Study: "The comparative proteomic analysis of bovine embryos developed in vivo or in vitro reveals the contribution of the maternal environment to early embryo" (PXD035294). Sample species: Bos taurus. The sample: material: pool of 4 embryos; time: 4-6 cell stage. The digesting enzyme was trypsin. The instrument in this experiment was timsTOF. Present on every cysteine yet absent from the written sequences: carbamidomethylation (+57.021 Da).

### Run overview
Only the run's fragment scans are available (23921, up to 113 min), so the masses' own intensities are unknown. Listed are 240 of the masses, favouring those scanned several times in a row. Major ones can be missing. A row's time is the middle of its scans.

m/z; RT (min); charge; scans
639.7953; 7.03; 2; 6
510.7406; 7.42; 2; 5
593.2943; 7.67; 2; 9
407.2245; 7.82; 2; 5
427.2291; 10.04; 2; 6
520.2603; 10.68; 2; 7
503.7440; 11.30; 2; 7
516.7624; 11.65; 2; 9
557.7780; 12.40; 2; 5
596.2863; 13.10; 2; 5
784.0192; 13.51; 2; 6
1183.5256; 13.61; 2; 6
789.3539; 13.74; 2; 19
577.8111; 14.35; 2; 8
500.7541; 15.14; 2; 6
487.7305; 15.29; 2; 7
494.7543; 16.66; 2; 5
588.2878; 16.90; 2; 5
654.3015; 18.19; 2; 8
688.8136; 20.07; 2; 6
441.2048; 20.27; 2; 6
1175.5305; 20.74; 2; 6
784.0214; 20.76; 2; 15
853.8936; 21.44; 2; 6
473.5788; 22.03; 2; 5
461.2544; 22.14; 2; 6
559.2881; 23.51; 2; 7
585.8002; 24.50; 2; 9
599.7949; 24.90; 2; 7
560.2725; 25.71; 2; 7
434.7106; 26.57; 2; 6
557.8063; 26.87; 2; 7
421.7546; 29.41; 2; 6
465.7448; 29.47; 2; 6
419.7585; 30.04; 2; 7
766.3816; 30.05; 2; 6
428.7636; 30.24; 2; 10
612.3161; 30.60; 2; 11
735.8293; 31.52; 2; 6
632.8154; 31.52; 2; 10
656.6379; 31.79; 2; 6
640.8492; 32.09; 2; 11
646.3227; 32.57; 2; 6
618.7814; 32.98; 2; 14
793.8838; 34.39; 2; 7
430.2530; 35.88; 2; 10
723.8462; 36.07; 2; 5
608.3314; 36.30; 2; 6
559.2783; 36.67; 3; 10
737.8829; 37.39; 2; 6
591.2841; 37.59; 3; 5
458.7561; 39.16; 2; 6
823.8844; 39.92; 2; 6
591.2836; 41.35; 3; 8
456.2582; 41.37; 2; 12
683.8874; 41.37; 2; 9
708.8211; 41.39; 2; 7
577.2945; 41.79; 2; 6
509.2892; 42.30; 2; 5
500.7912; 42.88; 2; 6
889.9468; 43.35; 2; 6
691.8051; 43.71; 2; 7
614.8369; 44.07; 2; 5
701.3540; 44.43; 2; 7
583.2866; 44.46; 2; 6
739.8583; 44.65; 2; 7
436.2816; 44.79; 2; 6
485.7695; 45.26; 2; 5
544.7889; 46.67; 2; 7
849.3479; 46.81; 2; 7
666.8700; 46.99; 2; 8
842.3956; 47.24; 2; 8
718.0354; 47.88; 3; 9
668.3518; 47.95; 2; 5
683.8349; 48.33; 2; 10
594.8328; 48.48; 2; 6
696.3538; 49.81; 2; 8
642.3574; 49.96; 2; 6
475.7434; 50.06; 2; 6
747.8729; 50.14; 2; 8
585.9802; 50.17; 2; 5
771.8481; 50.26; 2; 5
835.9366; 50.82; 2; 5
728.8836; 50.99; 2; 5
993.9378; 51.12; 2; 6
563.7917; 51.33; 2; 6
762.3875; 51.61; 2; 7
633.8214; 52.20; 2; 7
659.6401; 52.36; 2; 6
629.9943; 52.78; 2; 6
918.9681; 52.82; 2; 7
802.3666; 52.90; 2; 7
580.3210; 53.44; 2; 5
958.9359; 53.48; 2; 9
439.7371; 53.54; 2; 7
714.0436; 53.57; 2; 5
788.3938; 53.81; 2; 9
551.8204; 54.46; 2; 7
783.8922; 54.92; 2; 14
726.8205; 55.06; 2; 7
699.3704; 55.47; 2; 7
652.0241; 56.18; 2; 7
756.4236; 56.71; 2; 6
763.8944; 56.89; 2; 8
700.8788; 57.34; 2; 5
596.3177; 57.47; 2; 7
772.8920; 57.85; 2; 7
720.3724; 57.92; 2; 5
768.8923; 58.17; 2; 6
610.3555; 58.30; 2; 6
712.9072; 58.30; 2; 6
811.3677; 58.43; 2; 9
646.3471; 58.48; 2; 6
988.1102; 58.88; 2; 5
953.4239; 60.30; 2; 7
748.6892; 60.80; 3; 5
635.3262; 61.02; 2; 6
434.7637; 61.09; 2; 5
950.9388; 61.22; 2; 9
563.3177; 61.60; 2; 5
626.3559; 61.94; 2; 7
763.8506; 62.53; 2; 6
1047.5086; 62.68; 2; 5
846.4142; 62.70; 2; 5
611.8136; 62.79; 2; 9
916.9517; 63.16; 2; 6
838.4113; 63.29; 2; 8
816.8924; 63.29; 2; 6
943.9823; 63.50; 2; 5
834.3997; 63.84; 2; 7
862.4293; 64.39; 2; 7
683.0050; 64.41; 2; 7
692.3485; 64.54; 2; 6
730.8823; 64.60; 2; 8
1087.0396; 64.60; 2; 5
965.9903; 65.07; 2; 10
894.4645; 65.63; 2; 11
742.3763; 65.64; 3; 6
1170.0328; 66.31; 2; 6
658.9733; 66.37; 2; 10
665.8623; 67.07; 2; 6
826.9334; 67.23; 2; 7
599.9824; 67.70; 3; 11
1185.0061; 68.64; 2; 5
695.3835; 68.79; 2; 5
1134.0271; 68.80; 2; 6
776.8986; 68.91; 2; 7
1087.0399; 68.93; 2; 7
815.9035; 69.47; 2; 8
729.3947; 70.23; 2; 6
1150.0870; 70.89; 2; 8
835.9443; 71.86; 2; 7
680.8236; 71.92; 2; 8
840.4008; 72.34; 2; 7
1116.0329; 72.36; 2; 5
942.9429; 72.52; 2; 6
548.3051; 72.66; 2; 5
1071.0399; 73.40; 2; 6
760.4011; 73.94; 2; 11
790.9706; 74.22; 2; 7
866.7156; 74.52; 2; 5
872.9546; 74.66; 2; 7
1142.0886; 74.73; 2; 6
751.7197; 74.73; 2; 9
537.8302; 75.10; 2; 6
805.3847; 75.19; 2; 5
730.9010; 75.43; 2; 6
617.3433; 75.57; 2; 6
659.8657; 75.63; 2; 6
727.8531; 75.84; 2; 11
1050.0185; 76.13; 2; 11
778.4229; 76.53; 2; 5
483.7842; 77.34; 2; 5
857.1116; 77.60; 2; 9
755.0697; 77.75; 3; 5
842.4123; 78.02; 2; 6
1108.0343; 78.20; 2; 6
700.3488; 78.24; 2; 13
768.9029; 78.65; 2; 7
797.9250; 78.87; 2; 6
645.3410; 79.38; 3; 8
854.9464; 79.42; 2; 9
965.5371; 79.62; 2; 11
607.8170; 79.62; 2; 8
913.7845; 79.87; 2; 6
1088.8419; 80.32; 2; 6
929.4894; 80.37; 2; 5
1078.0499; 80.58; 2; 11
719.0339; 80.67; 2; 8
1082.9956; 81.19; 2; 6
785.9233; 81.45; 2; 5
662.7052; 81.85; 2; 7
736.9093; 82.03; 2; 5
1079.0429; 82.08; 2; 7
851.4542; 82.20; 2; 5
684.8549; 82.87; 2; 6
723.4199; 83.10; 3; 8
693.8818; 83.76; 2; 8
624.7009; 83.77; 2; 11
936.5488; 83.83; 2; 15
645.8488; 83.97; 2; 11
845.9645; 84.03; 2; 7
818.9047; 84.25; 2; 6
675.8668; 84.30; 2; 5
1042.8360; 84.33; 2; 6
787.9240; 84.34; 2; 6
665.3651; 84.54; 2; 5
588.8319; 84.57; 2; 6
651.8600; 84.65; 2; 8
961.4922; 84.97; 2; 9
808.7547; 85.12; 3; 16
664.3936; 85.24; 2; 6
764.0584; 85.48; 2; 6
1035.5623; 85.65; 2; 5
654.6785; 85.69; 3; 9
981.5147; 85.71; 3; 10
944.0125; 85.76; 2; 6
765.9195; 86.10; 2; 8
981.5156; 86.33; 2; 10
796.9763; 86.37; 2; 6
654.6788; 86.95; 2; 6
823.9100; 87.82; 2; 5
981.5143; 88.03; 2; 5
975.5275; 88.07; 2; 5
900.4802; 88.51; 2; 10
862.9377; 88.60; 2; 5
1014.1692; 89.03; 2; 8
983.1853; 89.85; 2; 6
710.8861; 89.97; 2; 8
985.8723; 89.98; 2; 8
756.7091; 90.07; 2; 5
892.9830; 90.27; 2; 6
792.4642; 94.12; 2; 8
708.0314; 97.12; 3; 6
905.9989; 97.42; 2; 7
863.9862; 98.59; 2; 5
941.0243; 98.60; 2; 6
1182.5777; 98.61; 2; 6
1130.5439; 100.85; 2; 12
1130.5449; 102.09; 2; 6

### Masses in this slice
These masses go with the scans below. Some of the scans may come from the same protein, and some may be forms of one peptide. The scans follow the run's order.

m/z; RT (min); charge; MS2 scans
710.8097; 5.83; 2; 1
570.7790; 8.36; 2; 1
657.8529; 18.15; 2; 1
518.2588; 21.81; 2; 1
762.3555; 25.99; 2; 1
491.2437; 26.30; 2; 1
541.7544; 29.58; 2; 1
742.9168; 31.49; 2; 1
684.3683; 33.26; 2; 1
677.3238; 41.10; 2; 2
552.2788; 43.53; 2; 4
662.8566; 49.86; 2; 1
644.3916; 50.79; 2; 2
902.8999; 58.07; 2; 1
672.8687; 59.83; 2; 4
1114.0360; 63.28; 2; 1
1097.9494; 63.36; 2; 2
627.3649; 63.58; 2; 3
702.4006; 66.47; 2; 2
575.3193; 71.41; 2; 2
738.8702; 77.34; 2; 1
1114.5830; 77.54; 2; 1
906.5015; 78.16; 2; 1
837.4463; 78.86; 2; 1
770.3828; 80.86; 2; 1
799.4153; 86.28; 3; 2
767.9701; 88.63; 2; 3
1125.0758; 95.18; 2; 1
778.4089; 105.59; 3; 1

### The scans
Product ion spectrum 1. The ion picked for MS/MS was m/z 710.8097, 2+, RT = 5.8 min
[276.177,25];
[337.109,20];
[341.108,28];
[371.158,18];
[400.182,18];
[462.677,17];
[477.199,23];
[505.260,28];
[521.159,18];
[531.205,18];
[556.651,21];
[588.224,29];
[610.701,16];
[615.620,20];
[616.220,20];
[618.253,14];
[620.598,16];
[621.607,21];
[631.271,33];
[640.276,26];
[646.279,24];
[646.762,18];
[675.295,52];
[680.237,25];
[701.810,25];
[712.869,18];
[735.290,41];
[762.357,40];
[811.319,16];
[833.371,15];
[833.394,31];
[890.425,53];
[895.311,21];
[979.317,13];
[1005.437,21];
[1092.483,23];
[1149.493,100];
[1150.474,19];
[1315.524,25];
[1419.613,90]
Candidate sequences:
1. AAEGSDGAGAETEAGK	99%
Identified fragments: 505.260 = y5, 762.357 = y8, 833.394 = y9, 890.425 = y10, 1005.437 = y11, 1092.483 = y12, 1149.493 = y13, 675.295 = y15++, 531.205 = b6, 588.224 = b7, 631.271 = y14-NH3++, 701.810 = parent-H2O++

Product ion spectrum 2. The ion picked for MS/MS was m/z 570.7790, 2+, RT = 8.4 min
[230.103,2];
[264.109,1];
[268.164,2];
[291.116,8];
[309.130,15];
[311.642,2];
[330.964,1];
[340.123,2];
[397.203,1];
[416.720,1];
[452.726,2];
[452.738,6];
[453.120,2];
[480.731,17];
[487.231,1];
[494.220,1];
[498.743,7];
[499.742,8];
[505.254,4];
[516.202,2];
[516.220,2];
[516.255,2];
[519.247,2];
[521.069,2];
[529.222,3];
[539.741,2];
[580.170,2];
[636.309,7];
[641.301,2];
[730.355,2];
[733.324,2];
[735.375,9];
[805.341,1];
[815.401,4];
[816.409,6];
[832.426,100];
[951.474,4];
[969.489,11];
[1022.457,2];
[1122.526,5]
Candidate sequences:
1. NGHPVAENFR	90%
Identified fragments: 636.309 = y5, 735.375 = y6, 832.426 = y7, 416.720 = y7++, 969.489 = y8, 309.130 = b3, 505.254 = b5, 815.401 = y7-NH3, 951.474 = y8-H2O, 291.116 = b3-H2O, 268.164 = int(PVA)

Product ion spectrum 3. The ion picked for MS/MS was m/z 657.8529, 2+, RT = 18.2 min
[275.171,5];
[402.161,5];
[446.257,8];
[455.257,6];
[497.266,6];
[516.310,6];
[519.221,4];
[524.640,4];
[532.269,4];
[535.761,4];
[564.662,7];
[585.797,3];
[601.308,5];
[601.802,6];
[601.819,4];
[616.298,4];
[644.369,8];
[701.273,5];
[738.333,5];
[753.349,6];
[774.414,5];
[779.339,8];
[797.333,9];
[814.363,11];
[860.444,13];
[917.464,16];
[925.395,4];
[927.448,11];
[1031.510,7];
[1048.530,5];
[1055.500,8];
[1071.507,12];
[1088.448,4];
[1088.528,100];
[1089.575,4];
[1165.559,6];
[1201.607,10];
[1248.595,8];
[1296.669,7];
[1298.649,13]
Candidate sequences:
1. IIGNGSEQQLQK	99%
Identified fragments: 275.171 = y2, 516.310 = y4, 644.369 = y5, 860.444 = y7, 917.464 = y8, 1031.510 = y9, 1088.528 = y10, 1201.607 = y11, 601.308 = y11++, 455.257 = b5, 927.448 = b9, 1071.507 = y10-NH3, 535.761 = y10-H2O++, 402.161 = int(GSEQ)

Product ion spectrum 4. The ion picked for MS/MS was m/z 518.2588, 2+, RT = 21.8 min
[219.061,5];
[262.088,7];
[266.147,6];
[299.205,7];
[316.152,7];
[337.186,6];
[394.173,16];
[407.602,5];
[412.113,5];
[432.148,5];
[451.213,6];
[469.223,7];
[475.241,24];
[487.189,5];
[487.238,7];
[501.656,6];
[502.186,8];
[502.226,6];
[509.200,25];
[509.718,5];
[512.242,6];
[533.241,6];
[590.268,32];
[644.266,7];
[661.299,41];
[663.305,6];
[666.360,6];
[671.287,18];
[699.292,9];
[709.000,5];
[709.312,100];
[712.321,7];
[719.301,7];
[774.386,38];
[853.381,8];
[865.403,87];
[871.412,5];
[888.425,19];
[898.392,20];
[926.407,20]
Candidate sequences:
1. AVGVSIDCSK	90%
Identified fragments: 394.173 = y3, 509.200 = y4, 709.312 = y6, 865.403 = y8, 871.412 = b9-H2O, 316.152 = int(SID)

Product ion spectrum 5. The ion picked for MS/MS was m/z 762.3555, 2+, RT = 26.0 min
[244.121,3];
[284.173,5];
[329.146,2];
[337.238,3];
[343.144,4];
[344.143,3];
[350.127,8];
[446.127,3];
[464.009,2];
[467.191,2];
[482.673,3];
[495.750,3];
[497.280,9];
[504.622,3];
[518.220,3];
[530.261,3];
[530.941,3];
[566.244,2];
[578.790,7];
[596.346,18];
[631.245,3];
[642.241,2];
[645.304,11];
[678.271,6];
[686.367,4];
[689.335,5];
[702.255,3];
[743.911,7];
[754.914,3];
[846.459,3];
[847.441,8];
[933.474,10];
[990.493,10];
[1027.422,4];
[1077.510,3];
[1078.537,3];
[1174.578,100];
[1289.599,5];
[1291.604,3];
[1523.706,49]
Candidate sequences:
1. FSDPSGSSYVAAAHK	99%
Identified fragments: 284.173 = y2, 497.280 = y5, 596.346 = y6, 933.474 = y9, 990.493 = y10, 495.750 = y10++, 1077.510 = y11, 1174.578 = y12, 1289.599 = y13, 645.304 = y13++, 350.127 = b3, 678.271 = b7, 1027.422 = b10, 530.261 = y11-H2O++, 578.790 = y12-H2O++, 1523.706 = parent

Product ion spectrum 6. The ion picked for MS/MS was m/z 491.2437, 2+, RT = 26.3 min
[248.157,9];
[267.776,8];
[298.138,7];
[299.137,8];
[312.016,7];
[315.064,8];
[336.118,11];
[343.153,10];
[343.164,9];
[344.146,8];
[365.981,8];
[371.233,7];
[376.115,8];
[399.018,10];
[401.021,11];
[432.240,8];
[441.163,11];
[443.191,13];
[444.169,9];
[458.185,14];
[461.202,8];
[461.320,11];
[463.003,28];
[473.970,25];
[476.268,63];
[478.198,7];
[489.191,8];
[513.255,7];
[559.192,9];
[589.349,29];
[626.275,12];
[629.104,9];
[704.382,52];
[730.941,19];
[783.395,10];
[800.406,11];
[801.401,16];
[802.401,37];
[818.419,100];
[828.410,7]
Candidate sequences:
1. YNDIDLTK	99%
Identified fragments: 248.157 = y2, 476.268 = y4, 589.349 = y5, 704.382 = y6, 818.419 = y7, 800.406 = y7-H2O, 801.401 = y7-NH3, 376.115 = b3-NH3, 489.191 = b4-NH3, 458.185 = int(NDID)

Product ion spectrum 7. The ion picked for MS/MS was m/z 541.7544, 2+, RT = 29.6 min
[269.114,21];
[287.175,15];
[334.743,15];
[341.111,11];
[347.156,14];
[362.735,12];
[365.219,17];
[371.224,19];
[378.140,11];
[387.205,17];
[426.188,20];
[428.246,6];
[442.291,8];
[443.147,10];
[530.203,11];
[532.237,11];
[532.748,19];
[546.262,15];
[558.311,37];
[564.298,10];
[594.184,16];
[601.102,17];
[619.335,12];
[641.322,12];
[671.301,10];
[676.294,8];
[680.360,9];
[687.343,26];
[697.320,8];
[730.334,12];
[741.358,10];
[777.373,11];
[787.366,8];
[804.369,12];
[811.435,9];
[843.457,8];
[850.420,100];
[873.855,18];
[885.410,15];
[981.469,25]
Candidate sequences:
1. TMYEVFHR	90%
Identified fragments: 558.311 = y4, 850.420 = y6, 981.469 = y7, 532.748 = parent-H2O++

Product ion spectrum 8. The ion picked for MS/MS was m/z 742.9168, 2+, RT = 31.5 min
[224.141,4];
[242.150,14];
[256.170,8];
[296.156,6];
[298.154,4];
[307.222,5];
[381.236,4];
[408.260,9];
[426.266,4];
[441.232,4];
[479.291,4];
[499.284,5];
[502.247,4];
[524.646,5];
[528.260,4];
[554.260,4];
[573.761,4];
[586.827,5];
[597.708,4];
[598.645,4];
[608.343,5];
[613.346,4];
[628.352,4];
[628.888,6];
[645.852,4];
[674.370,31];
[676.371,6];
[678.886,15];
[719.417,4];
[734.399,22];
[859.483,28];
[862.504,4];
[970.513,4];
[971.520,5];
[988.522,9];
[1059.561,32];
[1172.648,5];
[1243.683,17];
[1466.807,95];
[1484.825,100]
Candidate sequences:
1. QLALAEGKPLETSK	99%
Identified fragments: 674.370 = y6, 859.483 = y8, 988.522 = y9, 1059.561 = y10, 1172.648 = y11, 586.827 = y11++, 1243.683 = y12, 678.886 = y13++, 242.150 = b2, 426.266 = b4, 970.513 = y9-H2O, 613.346 = y12-H2O++, 224.141 = b2-H2O, 296.156 = b3-NH3, 408.260 = b4-H2O, 479.291 = b5-H2O, 608.343 = b6-H2O, 734.399 = parent-NH3++, 1484.825 = parent, 441.232 = int(PLET), 528.260 = int(PLETS), 971.520 = y9-H2O isotope

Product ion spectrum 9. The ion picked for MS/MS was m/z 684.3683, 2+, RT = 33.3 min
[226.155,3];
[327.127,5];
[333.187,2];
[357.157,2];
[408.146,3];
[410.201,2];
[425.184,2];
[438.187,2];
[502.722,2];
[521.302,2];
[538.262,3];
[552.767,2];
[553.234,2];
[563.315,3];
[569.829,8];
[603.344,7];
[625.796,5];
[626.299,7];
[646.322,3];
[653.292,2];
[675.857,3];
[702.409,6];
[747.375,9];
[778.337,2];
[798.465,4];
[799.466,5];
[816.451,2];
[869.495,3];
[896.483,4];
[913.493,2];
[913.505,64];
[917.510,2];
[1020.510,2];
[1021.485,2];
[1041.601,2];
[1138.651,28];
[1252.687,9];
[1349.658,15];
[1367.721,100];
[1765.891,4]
Candidate sequences:
1. DNPKPNVSEVLR	99%
Identified fragments: 603.344 = y5, 702.409 = y6, 816.451 = y7, 913.505 = y8, 1041.601 = y9, 521.302 = y9++, 1138.651 = y10, 569.829 = y10++, 1252.687 = y11, 327.127 = b3, 896.483 = y8-NH3, 747.375 = b7-H2O, 1367.721 = parent, 226.155 = int(PK)

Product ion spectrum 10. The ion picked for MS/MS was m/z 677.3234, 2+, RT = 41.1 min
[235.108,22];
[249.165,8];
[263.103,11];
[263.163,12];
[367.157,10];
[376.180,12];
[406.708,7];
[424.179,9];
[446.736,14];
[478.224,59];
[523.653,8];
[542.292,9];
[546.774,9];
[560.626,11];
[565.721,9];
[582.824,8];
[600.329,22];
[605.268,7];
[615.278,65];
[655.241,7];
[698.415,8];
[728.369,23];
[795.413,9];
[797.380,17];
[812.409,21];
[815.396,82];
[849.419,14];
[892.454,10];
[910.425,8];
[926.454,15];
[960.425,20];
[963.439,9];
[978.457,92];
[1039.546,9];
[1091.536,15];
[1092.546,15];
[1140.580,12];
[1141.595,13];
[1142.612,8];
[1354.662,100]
Candidate sequences:
1. DFIYSLHSSER	99%
Identified fragments: 478.224 = y4, 615.278 = y5, 728.369 = y6, 815.396 = y7, 978.457 = y8, 1091.536 = y9, 263.103 = b2, 376.180 = b3, 963.439 = b8, 797.380 = y7-H2O, 235.108 = a2, 1092.546 = y9 isotope
Looks chimeric with: NVTLNPDPNEIK [z=2] - 542.292 = b5, 600.329 = y5, 812.409 = y7, 926.454 = y8, 1140.580 = y10

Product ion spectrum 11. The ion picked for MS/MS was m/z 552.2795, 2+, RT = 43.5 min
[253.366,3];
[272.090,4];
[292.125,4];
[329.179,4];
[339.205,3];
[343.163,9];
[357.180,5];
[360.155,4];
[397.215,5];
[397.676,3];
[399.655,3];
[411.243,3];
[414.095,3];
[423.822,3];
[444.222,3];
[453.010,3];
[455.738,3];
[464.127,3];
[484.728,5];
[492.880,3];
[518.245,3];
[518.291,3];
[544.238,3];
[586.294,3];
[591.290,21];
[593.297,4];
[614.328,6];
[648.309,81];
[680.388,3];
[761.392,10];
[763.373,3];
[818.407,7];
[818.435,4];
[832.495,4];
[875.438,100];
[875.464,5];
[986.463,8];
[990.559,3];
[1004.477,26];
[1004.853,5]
Candidate sequences:
1. VEGGLGGMLDR	99%
Identified fragments: 591.290 = y5, 648.309 = y6, 761.392 = y7, 818.407 = y8, 875.438 = y9, 1004.477 = y10, 343.163 = b4, 986.463 = y10-H2O, 360.155 = int(MLD)

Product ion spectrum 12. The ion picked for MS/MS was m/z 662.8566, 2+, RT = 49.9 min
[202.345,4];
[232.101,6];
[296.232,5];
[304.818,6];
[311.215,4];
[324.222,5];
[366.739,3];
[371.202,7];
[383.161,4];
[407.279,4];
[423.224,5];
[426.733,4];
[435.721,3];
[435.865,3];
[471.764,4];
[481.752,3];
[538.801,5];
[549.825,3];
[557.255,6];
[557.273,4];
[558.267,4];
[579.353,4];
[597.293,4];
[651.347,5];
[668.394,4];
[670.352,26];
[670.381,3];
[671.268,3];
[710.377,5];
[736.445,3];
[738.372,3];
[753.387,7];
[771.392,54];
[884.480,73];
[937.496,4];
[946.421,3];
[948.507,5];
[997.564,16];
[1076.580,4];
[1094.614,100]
Candidate sequences:
1. TEPIITLEGHSK	99%
Identified fragments: 371.202 = y3, 557.273 = y5, 670.352 = y6, 771.392 = y7, 884.480 = y8, 997.564 = y9, 1094.614 = y10, 753.387 = y7-H2O, 538.801 = y10-H2O++, 423.224 = b4-H2O

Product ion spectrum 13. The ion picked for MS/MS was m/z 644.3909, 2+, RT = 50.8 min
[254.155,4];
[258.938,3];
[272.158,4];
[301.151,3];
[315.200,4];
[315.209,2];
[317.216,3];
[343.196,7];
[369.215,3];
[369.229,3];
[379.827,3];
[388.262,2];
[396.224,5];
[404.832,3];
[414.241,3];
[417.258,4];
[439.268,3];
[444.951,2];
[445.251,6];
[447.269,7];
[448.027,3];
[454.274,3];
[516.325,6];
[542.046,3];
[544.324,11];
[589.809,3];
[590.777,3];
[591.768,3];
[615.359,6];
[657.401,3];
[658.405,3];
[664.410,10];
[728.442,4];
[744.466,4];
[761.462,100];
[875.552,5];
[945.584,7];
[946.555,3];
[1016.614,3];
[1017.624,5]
Candidate sequences:
1. ASLAALPPLHVAK	99%
Identified fragments: 317.216 = y3, 454.274 = y4, 664.410 = y6, 761.462 = y7, 945.584 = y9, 1016.614 = y10, 272.158 = b3, 343.196 = b4, 396.224 = b5-H2O, 315.200 = a4, 445.251 = int(PPLH), 447.269 = int(PLHV), 544.324 = int(PPLHV), 615.359 = int(PPLHVA)

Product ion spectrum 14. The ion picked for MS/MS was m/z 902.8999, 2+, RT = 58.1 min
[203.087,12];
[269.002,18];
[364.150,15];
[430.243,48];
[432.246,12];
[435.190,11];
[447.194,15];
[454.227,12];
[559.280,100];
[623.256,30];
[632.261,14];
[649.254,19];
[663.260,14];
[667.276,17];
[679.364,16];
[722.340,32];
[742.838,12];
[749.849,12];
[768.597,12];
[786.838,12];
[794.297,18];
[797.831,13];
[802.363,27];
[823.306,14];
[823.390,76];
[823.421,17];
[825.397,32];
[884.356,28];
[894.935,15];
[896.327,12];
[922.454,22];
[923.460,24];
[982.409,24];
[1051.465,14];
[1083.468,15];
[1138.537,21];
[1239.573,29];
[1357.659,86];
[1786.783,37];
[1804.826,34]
Candidate sequences:
1. AMTDFTSEVTYEPASR	99%
Identified fragments: 430.243 = y4, 559.280 = y5, 722.340 = y6, 823.390 = y7, 922.454 = y8, 1138.537 = y10, 1239.573 = y11, 203.087 = b2, 667.276 = b6, 982.409 = b9, 1083.468 = b10, 742.838 = y13-NH3++, 649.254 = b6-H2O, 364.150 = int(TDF), 923.460 = y8 isotope

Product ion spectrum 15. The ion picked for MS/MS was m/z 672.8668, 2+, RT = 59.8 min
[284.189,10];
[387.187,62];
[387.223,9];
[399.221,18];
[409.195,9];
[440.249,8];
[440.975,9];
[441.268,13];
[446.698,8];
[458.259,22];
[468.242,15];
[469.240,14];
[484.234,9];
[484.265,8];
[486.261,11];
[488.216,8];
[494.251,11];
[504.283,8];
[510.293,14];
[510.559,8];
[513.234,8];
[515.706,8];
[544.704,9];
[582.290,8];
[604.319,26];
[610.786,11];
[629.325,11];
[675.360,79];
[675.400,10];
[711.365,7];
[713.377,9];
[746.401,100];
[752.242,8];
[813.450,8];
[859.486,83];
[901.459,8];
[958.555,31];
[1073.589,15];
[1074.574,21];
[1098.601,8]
Candidate sequences:
1. ASIDVIAATENIK	99%
Identified fragments: 604.319 = y5, 675.360 = y6, 746.401 = y7, 859.486 = y8, 958.555 = y9, 1073.589 = y10, 387.187 = b4, 486.261 = b5, 468.242 = b5-H2O, 458.259 = a5, 399.221 = int(DVIA), 441.268 = int(IDVI)

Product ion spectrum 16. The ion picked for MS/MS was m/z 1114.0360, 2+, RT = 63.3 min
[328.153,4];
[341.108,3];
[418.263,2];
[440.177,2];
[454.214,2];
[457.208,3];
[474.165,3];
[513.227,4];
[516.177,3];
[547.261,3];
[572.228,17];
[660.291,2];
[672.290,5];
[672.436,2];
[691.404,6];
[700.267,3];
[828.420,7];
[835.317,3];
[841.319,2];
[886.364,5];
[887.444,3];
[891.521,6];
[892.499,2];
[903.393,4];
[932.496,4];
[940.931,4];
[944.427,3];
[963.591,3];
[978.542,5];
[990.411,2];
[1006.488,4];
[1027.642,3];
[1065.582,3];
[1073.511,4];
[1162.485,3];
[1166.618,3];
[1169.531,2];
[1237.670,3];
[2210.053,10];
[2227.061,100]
Candidate sequences:
1. VNNEDPFSSATSSSISSVAVTK	90%
Identified fragments: 418.263 = y4, 691.404 = y7, 891.521 = y9, 978.542 = y10, 1065.582 = y11, 1166.618 = y12, 1237.670 = y13, 828.420 = y17++, 457.208 = b4, 572.228 = b5, 903.393 = b8, 990.411 = b9, 1162.485 = b11, 440.177 = b4-NH3, 886.364 = b8-NH3, 2227.061 = parent

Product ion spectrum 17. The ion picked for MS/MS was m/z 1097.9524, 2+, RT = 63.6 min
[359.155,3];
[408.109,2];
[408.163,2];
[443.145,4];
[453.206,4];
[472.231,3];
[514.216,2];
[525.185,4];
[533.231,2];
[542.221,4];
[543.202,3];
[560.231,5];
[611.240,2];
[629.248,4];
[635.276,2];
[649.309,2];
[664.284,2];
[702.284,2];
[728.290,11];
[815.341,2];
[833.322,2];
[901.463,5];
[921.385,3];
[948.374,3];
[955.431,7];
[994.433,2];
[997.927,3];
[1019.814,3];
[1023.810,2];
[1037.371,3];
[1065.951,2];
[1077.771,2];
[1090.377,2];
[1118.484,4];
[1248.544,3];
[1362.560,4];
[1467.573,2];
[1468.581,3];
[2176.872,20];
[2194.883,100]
Candidate sequences:
1. NSDGSVSWDEYNIQM[Oxidation]YDR	90%
Identified fragments: 453.206 = y3, 728.290 = y5, 955.431 = y7, 1118.484 = y8, 1362.560 = y10, 560.231 = b6, 948.374 = b9, 443.145 = b5-H2O, 542.221 = b6-H2O, 543.202 = b6-NH3, 629.248 = b7-H2O, 815.341 = b8-H2O, 1065.951 = parent-CH4SO++, 2194.883 = parent, 359.155 = int(DGSV)

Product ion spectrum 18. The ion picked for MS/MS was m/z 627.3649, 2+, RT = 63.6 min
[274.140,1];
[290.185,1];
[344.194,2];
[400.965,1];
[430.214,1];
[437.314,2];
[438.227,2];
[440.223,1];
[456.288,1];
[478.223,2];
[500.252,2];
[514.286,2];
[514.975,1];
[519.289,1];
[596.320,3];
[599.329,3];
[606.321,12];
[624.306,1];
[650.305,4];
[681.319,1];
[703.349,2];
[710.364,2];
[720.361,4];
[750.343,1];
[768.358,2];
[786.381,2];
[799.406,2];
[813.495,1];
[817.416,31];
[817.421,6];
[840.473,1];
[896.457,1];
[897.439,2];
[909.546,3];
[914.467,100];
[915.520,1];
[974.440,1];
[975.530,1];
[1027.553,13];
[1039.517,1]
Candidate sequences:
1. LILPPNPAFGSK	99%
Identified fragments: 438.227 = y4, 606.321 = y6, 720.361 = y7, 817.421 = y8, 914.467 = y9, 1027.553 = y10, 514.286 = y10++, 437.314 = b4, 274.140 = y3-NH3, 703.349 = y7-NH3, 799.406 = y8-H2O, 896.457 = y9-H2O, 897.439 = y9-NH3

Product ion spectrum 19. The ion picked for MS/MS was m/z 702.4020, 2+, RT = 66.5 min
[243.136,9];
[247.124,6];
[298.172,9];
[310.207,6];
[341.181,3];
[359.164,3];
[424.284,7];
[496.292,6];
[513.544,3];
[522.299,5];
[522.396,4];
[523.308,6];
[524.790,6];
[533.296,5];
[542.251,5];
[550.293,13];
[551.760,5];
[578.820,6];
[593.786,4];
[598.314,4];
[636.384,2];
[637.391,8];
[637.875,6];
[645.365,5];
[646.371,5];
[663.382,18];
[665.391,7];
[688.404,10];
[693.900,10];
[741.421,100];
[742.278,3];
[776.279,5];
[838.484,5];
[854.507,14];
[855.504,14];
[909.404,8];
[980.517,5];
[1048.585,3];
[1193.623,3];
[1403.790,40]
Candidate sequences:
1. ELLGHLPAVLADR	99%
Identified fragments: 741.421 = y7, 854.507 = y8, 496.292 = y9++, 1048.585 = y10, 524.790 = y10++, 637.875 = y12++, 243.136 = b2, 550.293 = b5, 663.382 = b6, 645.365 = b6-H2O, 522.299 = a5, 693.900 = parent-NH3++, 1403.790 = parent, 855.504 = y8 isotope

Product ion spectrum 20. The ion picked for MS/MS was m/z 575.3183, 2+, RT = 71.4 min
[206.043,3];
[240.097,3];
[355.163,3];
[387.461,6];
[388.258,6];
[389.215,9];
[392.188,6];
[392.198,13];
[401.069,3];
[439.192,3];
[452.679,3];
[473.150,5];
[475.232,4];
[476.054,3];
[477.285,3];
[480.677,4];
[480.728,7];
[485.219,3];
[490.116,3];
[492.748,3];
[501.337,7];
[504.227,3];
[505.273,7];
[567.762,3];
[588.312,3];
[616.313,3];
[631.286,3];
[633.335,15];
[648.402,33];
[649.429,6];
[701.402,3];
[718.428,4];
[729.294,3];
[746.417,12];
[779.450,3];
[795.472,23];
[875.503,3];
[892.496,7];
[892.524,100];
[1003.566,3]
Candidate sequences:
1. EQPFFLQLK	99%
Identified fragments: 388.258 = y3, 501.337 = y4, 648.402 = y5, 795.472 = y6, 892.524 = y7, 355.163 = b3, 875.503 = y7-NH3, 1003.566 = y8-NH3, 240.097 = b2-H2O, 631.286 = b5-H2O, 389.215 = int(FLQ), 392.198 = int(PFF), 633.335 = int(PFFLQ), 746.417 = int(PFFLQL)

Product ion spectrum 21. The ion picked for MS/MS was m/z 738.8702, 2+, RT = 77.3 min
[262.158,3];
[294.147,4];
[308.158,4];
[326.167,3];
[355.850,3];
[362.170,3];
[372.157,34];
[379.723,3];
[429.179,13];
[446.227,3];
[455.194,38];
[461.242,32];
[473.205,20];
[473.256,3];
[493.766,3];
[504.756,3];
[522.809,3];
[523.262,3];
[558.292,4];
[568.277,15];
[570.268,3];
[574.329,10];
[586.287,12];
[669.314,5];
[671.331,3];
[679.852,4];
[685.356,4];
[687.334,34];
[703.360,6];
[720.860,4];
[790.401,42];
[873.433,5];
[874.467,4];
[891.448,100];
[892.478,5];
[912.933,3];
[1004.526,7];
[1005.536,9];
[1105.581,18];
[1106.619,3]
Candidate sequences:
1. [Gln->pyro-Glu]-QLM[Oxidation]TLTSELSQAR	99%
Identified fragments: 461.242 = y4, 574.329 = y5, 703.360 = y6, 790.401 = y7, 891.448 = y8, 446.227 = y8++, 1004.526 = y9, 1105.581 = y10, 372.157 = b3, 473.205 = b4, 586.287 = b5, 687.334 = b6, 685.356 = y6-H2O, 873.433 = y8-H2O, 493.766 = y9-H2O++, 308.158 = b3-CH4SO, 455.194 = b4-H2O, 568.277 = b5-H2O, 558.292 = a5, 362.170 = int(LM[Oxidation]T), 1005.536 = y9 isotope

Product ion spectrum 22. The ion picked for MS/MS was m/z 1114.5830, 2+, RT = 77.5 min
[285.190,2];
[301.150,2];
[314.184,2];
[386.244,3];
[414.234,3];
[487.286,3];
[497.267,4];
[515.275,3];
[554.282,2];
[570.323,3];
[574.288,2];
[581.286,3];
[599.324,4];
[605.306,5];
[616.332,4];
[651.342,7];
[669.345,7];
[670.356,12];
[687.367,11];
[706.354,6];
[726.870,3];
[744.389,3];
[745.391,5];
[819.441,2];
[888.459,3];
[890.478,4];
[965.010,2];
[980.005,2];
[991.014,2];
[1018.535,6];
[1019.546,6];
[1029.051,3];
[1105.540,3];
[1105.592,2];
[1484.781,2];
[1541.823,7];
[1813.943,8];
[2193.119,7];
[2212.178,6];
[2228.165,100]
Candidate sequences:
1. TAAGLTTAGPQQIQALTEEVTK	99%
Identified fragments: 605.306 = y5, 706.354 = y6, 819.441 = y7, 890.478 = y8, 1018.535 = y9, 1484.781 = y13, 1541.823 = y14, 301.150 = b4, 414.234 = b5, 515.275 = b6, 616.332 = b7, 687.367 = b8, 744.389 = b9, 1019.546 = y20-H2O++, 497.267 = b6-H2O, 669.345 = b8-H2O, 487.286 = a6, 1105.592 = parent-H2O++, 2228.165 = parent

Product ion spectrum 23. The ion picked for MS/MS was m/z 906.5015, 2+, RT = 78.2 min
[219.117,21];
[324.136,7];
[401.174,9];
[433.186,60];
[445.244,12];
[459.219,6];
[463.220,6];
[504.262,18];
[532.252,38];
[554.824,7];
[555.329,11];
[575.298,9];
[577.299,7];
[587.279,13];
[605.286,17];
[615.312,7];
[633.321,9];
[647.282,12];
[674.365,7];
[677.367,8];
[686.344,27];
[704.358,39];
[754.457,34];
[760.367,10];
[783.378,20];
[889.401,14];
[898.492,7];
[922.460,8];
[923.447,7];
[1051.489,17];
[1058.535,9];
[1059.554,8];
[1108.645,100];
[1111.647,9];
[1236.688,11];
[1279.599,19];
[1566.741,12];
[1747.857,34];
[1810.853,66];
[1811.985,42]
Candidate sequences:
1. LFVSEGAPGSLPVLAAAGR	90%
Identified fragments: 445.244 = y5, 754.457 = y8, 1108.645 = y12, 554.824 = y12++, 1236.688 = y14, 633.321 = b6, 704.358 = b7, 1058.535 = b11, 674.365 = y15-H2O++, 615.312 = b6-H2O, 686.344 = b7-H2O, 1811.985 = parent, 463.220 = int(FVSE)
Looks chimeric with: M[Oxidation]VWVDLEM[Oxidation]TGLDIEK [z=2] - 433.186 = b3, 504.262 = y4, 532.252 = b4, 647.282 = b5, 760.367 = b6, 889.401 = b7, 1051.489 = y9, 1279.599 = y11

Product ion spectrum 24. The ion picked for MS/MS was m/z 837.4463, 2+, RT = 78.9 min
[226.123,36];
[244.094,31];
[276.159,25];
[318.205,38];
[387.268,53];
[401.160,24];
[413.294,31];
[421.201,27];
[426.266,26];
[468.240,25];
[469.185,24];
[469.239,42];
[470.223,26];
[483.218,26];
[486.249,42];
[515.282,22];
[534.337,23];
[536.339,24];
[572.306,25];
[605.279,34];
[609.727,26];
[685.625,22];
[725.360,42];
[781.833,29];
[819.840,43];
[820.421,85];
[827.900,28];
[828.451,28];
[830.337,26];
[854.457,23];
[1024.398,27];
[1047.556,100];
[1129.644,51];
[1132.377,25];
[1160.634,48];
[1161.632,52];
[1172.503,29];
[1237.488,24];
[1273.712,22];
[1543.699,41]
Candidate sequences:
1. EAEALLQVNGDFLVR	90%
Identified fragments: 387.268 = y3, 534.337 = y4, 820.421 = y7, 1047.556 = y9, 1160.634 = y10, 1273.712 = y11, 401.160 = b4, 854.457 = b8, 515.282 = y9-H2O++, 572.306 = y10-NH3++, 828.451 = parent-H2O++, 426.266 = int(ALLQ), 1161.632 = y10 isotope

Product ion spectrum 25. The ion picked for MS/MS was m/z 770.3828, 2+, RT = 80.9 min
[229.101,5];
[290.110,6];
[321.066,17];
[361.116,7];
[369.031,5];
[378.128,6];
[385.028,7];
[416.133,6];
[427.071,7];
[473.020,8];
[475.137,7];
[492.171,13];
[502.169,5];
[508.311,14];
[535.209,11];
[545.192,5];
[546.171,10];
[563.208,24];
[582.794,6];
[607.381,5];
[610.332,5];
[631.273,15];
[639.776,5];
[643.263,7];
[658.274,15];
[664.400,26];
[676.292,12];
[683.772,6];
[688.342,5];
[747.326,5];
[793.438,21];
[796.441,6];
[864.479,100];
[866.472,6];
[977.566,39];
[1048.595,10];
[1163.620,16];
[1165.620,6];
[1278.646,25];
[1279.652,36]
Candidate sequences:
1. NFDDAIAEGVTFIK	99%
Identified fragments: 508.311 = y4, 607.381 = y5, 664.400 = y6, 793.438 = y7, 864.479 = y8, 977.566 = y9, 1048.595 = y10, 1163.620 = y11, 1278.646 = y12, 492.171 = b4, 563.208 = b5, 676.292 = b6, 747.326 = b7, 475.137 = b4-NH3, 545.192 = b5-H2O, 658.274 = b6-H2O, 535.209 = a5, 378.128 = int(FDD), 1279.652 = y12 isotope

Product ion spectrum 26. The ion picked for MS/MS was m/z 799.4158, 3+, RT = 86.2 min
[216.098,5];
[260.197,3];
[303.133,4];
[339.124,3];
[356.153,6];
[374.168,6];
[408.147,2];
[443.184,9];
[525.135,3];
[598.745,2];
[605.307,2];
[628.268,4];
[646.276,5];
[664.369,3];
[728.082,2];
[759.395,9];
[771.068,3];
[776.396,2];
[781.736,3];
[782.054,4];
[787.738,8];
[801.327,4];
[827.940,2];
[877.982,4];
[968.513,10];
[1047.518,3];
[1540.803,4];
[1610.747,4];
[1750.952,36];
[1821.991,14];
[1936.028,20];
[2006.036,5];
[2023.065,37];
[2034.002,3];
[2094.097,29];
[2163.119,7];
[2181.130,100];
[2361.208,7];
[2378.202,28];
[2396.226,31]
Candidate sequences:
1. SQSASNAPLSQHTLETLLEEIK	90%
Identified fragments: 260.197 = y2, 1540.803 = y13, 1750.952 = y15, 1821.991 = y16, 1936.028 = y17, 968.513 = y17++, 2023.065 = y18, 2094.097 = y19, 2181.130 = y20, 216.098 = b2, 303.133 = b3, 374.168 = b4, 646.276 = b7, 2006.036 = y18-NH3, 2163.119 = y20-H2O, 356.153 = b4-H2O, 443.184 = b5-H2O, 628.268 = b7-H2O, 2396.226 = parent

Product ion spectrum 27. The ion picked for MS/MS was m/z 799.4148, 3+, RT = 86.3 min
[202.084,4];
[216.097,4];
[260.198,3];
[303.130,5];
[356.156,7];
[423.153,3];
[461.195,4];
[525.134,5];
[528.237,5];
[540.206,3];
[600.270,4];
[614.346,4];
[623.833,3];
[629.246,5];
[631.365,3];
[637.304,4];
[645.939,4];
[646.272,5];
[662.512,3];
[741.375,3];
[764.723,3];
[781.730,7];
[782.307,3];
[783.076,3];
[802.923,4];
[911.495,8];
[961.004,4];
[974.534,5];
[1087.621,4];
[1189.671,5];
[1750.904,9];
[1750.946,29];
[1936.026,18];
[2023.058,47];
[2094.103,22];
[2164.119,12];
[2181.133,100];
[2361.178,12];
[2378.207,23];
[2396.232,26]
Same precursor as scan 26 and at about the same time. Shared peaks include that scan's b3, b7, y2, y15, y17, y18, y19 and y20.
Candidate sequences:
1. SQSASNAPLSQHTLETLLEEIK	90%
Identified fragments: 260.198 = y2, 631.365 = y5, 974.534 = y8, 1087.621 = y9, 1750.946 = y15, 911.495 = y16++, 1936.026 = y17, 2023.058 = y18, 2094.103 = y19, 2181.133 = y20, 216.097 = b2, 303.130 = b3, 461.195 = b5, 646.272 = b7, 614.346 = y5-NH3, 2164.119 = y20-NH3, 356.156 = b4-H2O, 629.246 = b7-NH3, 2396.232 = parent

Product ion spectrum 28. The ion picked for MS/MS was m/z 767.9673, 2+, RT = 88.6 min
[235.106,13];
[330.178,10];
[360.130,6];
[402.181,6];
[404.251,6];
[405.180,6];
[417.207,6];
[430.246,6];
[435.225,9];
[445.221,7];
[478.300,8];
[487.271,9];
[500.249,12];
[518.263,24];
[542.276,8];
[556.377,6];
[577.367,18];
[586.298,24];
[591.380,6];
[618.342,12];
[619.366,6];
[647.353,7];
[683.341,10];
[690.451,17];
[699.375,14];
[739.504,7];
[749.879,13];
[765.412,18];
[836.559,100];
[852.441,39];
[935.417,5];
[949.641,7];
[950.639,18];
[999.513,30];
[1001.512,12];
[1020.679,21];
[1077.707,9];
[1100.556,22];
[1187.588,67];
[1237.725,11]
Candidate sequences:
1. LIACGALPPLVAVLK	90%
Identified fragments: 739.504 = y7, 836.559 = y8, 949.641 = y9, 1020.679 = y10, 1077.707 = y11, 1237.725 = y12, 619.366 = y12++, 586.298 = b6, 699.375 = b7, 360.130 = int(ACGA), 402.181 = int(IACG), 478.300 = int(PPLVA), 577.367 = int(PPLVAV)
Looks chimeric with: FSISTFSFVDSVAK [z=2] - 235.106 = b2, 404.251 = y4, 435.225 = b4, 618.342 = y6, 683.341 = b6, 765.412 = y7, 852.441 = y8, 999.513 = y9, 1100.556 = y10, 1187.588 = y11

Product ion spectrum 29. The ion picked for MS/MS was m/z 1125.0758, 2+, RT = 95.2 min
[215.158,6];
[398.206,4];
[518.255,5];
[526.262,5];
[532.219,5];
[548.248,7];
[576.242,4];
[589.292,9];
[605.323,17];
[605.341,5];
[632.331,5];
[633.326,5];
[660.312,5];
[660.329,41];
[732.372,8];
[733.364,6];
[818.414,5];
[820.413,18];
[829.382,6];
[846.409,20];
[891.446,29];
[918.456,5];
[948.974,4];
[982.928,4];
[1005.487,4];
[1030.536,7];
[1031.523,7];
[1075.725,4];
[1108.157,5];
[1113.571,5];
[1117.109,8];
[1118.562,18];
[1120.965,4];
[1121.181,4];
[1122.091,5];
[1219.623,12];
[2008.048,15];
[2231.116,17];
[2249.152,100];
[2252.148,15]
Candidate sequences:
1. LQFEAAWALTNIASGASELTR	98%
Identified fragments: 605.323 = y5, 820.413 = y8, 891.446 = y9, 1118.562 = y11, 1219.623 = y12, 518.255 = b4, 589.292 = b5, 660.329 = b6, 846.409 = b7, 1030.536 = b9, 829.382 = b7-NH3, 1113.571 = b10-H2O, 818.414 = a7, 2249.152 = parent

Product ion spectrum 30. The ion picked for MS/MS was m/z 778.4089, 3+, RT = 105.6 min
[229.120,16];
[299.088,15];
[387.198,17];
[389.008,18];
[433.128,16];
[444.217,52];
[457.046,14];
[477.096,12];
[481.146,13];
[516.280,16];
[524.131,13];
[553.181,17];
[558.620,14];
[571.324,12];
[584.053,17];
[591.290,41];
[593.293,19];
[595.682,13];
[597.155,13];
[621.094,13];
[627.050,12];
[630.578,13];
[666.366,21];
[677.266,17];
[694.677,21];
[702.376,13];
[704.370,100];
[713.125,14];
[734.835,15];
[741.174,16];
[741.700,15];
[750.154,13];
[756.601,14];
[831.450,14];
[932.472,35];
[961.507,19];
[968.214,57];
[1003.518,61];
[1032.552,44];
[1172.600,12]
Candidate sequences:
1. NPLVFFLEAWLADLIFGPDR	90%
Identified fragments: 387.198 = y3, 444.217 = y4, 591.290 = y5, 704.370 = y6, 932.472 = y8, 1003.518 = y9, 571.324 = b5

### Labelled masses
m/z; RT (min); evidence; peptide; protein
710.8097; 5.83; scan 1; AAEGSDGAGAETEAGK; HSD17B1
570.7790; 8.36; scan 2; NGHPVAENFR; PTGR2
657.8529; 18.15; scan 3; IIGNGSEQQLQK; RABGAP1
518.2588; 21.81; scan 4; AVGVSIDCSK; Ig-like domain-containing protein (A0AAA9T0J6)
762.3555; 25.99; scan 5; FSDPSGSSYVAAAHK; HSD17B1
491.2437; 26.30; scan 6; YNDIDLTK; GCLC
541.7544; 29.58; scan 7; TMYEVFHR; ACSL6
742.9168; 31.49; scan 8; QLALAEGKPLETSK; MARS1
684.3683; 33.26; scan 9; DNPKPNVSEVLR; KGD4
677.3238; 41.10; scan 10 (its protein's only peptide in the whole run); DFIYSLHSSER; TMEM65 (rests on one peptide)
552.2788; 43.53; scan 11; VEGGLGGMLDR; HSD17B1
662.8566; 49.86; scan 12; TEPIITLEGHSK; CORO6
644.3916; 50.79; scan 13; ASLAALPPLHVAK; DCTN1
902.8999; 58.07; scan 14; AMTDFTSEVTYEPASR; WARS2
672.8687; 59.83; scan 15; ASIDVIAATENIK; ITGA6
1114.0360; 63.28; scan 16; VNNEDPFSSATSSSISSVAVTK; EPS15
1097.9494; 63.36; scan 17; NSDGSVSWDEYNIQM[Oxidation]YDR; RCN2
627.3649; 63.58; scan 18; LILPPNPAFGSK; TMEM106A
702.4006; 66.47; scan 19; ELLGHLPAVLADR; TBCD
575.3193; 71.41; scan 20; EQPFFLQLK; ST3GAL4
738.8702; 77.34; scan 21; [Gln->pyro-Glu]-QLM[Oxidation]TLTSELSQAR; EZR
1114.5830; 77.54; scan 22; TAAGLTTAGPQQIQALTEEVTK; MARS1
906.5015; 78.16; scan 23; LFVSEGAPGSLPVLAAAGR; MARS1
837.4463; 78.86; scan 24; EAEALLQVNGDFLVR; SHC1
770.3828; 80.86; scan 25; NFDDAIAEGVTFIK; TXNDC5
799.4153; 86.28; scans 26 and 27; SQSASNAPLSQHTLETLLEEIK; CORO6
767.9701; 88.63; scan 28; LIACGALPPLVAVLK; KPNA7
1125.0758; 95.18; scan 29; LQFEAAWALTNIASGASELTR; KPNA7
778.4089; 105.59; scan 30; NPLVFFLEAWLADLIFGPDR; OOEP

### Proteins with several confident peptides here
- Scans 1, 5 and 11: 3 peptides of Hydroxysteroid (17-beta) dehydrogenase 1 (HSD17B1, Q1JQD0). These scans cover residues 197-207, 268-282 and 289-304 of its 317 residues.
- Scans 8, 22 and 23: 3 peptides of Methionine--tRNA ligase, cytoplasmic (MARS1, Q2T9L8). These scans cover residues 3-21, 828-849 and 880-893 of its 898 residues.
- Scans 12, 26 and 27: 2 peptides of Coronin (CORO6, A0A3Q1LG34). These scans cover residues 121-132 and 422-443 of its 471 residues.
- Scans 28 and 29: 2 peptides of Importin subunit alpha-8 (KPNA7, C1JZ66). These scans cover residues 127-147 and 360-374 of its 522 residues.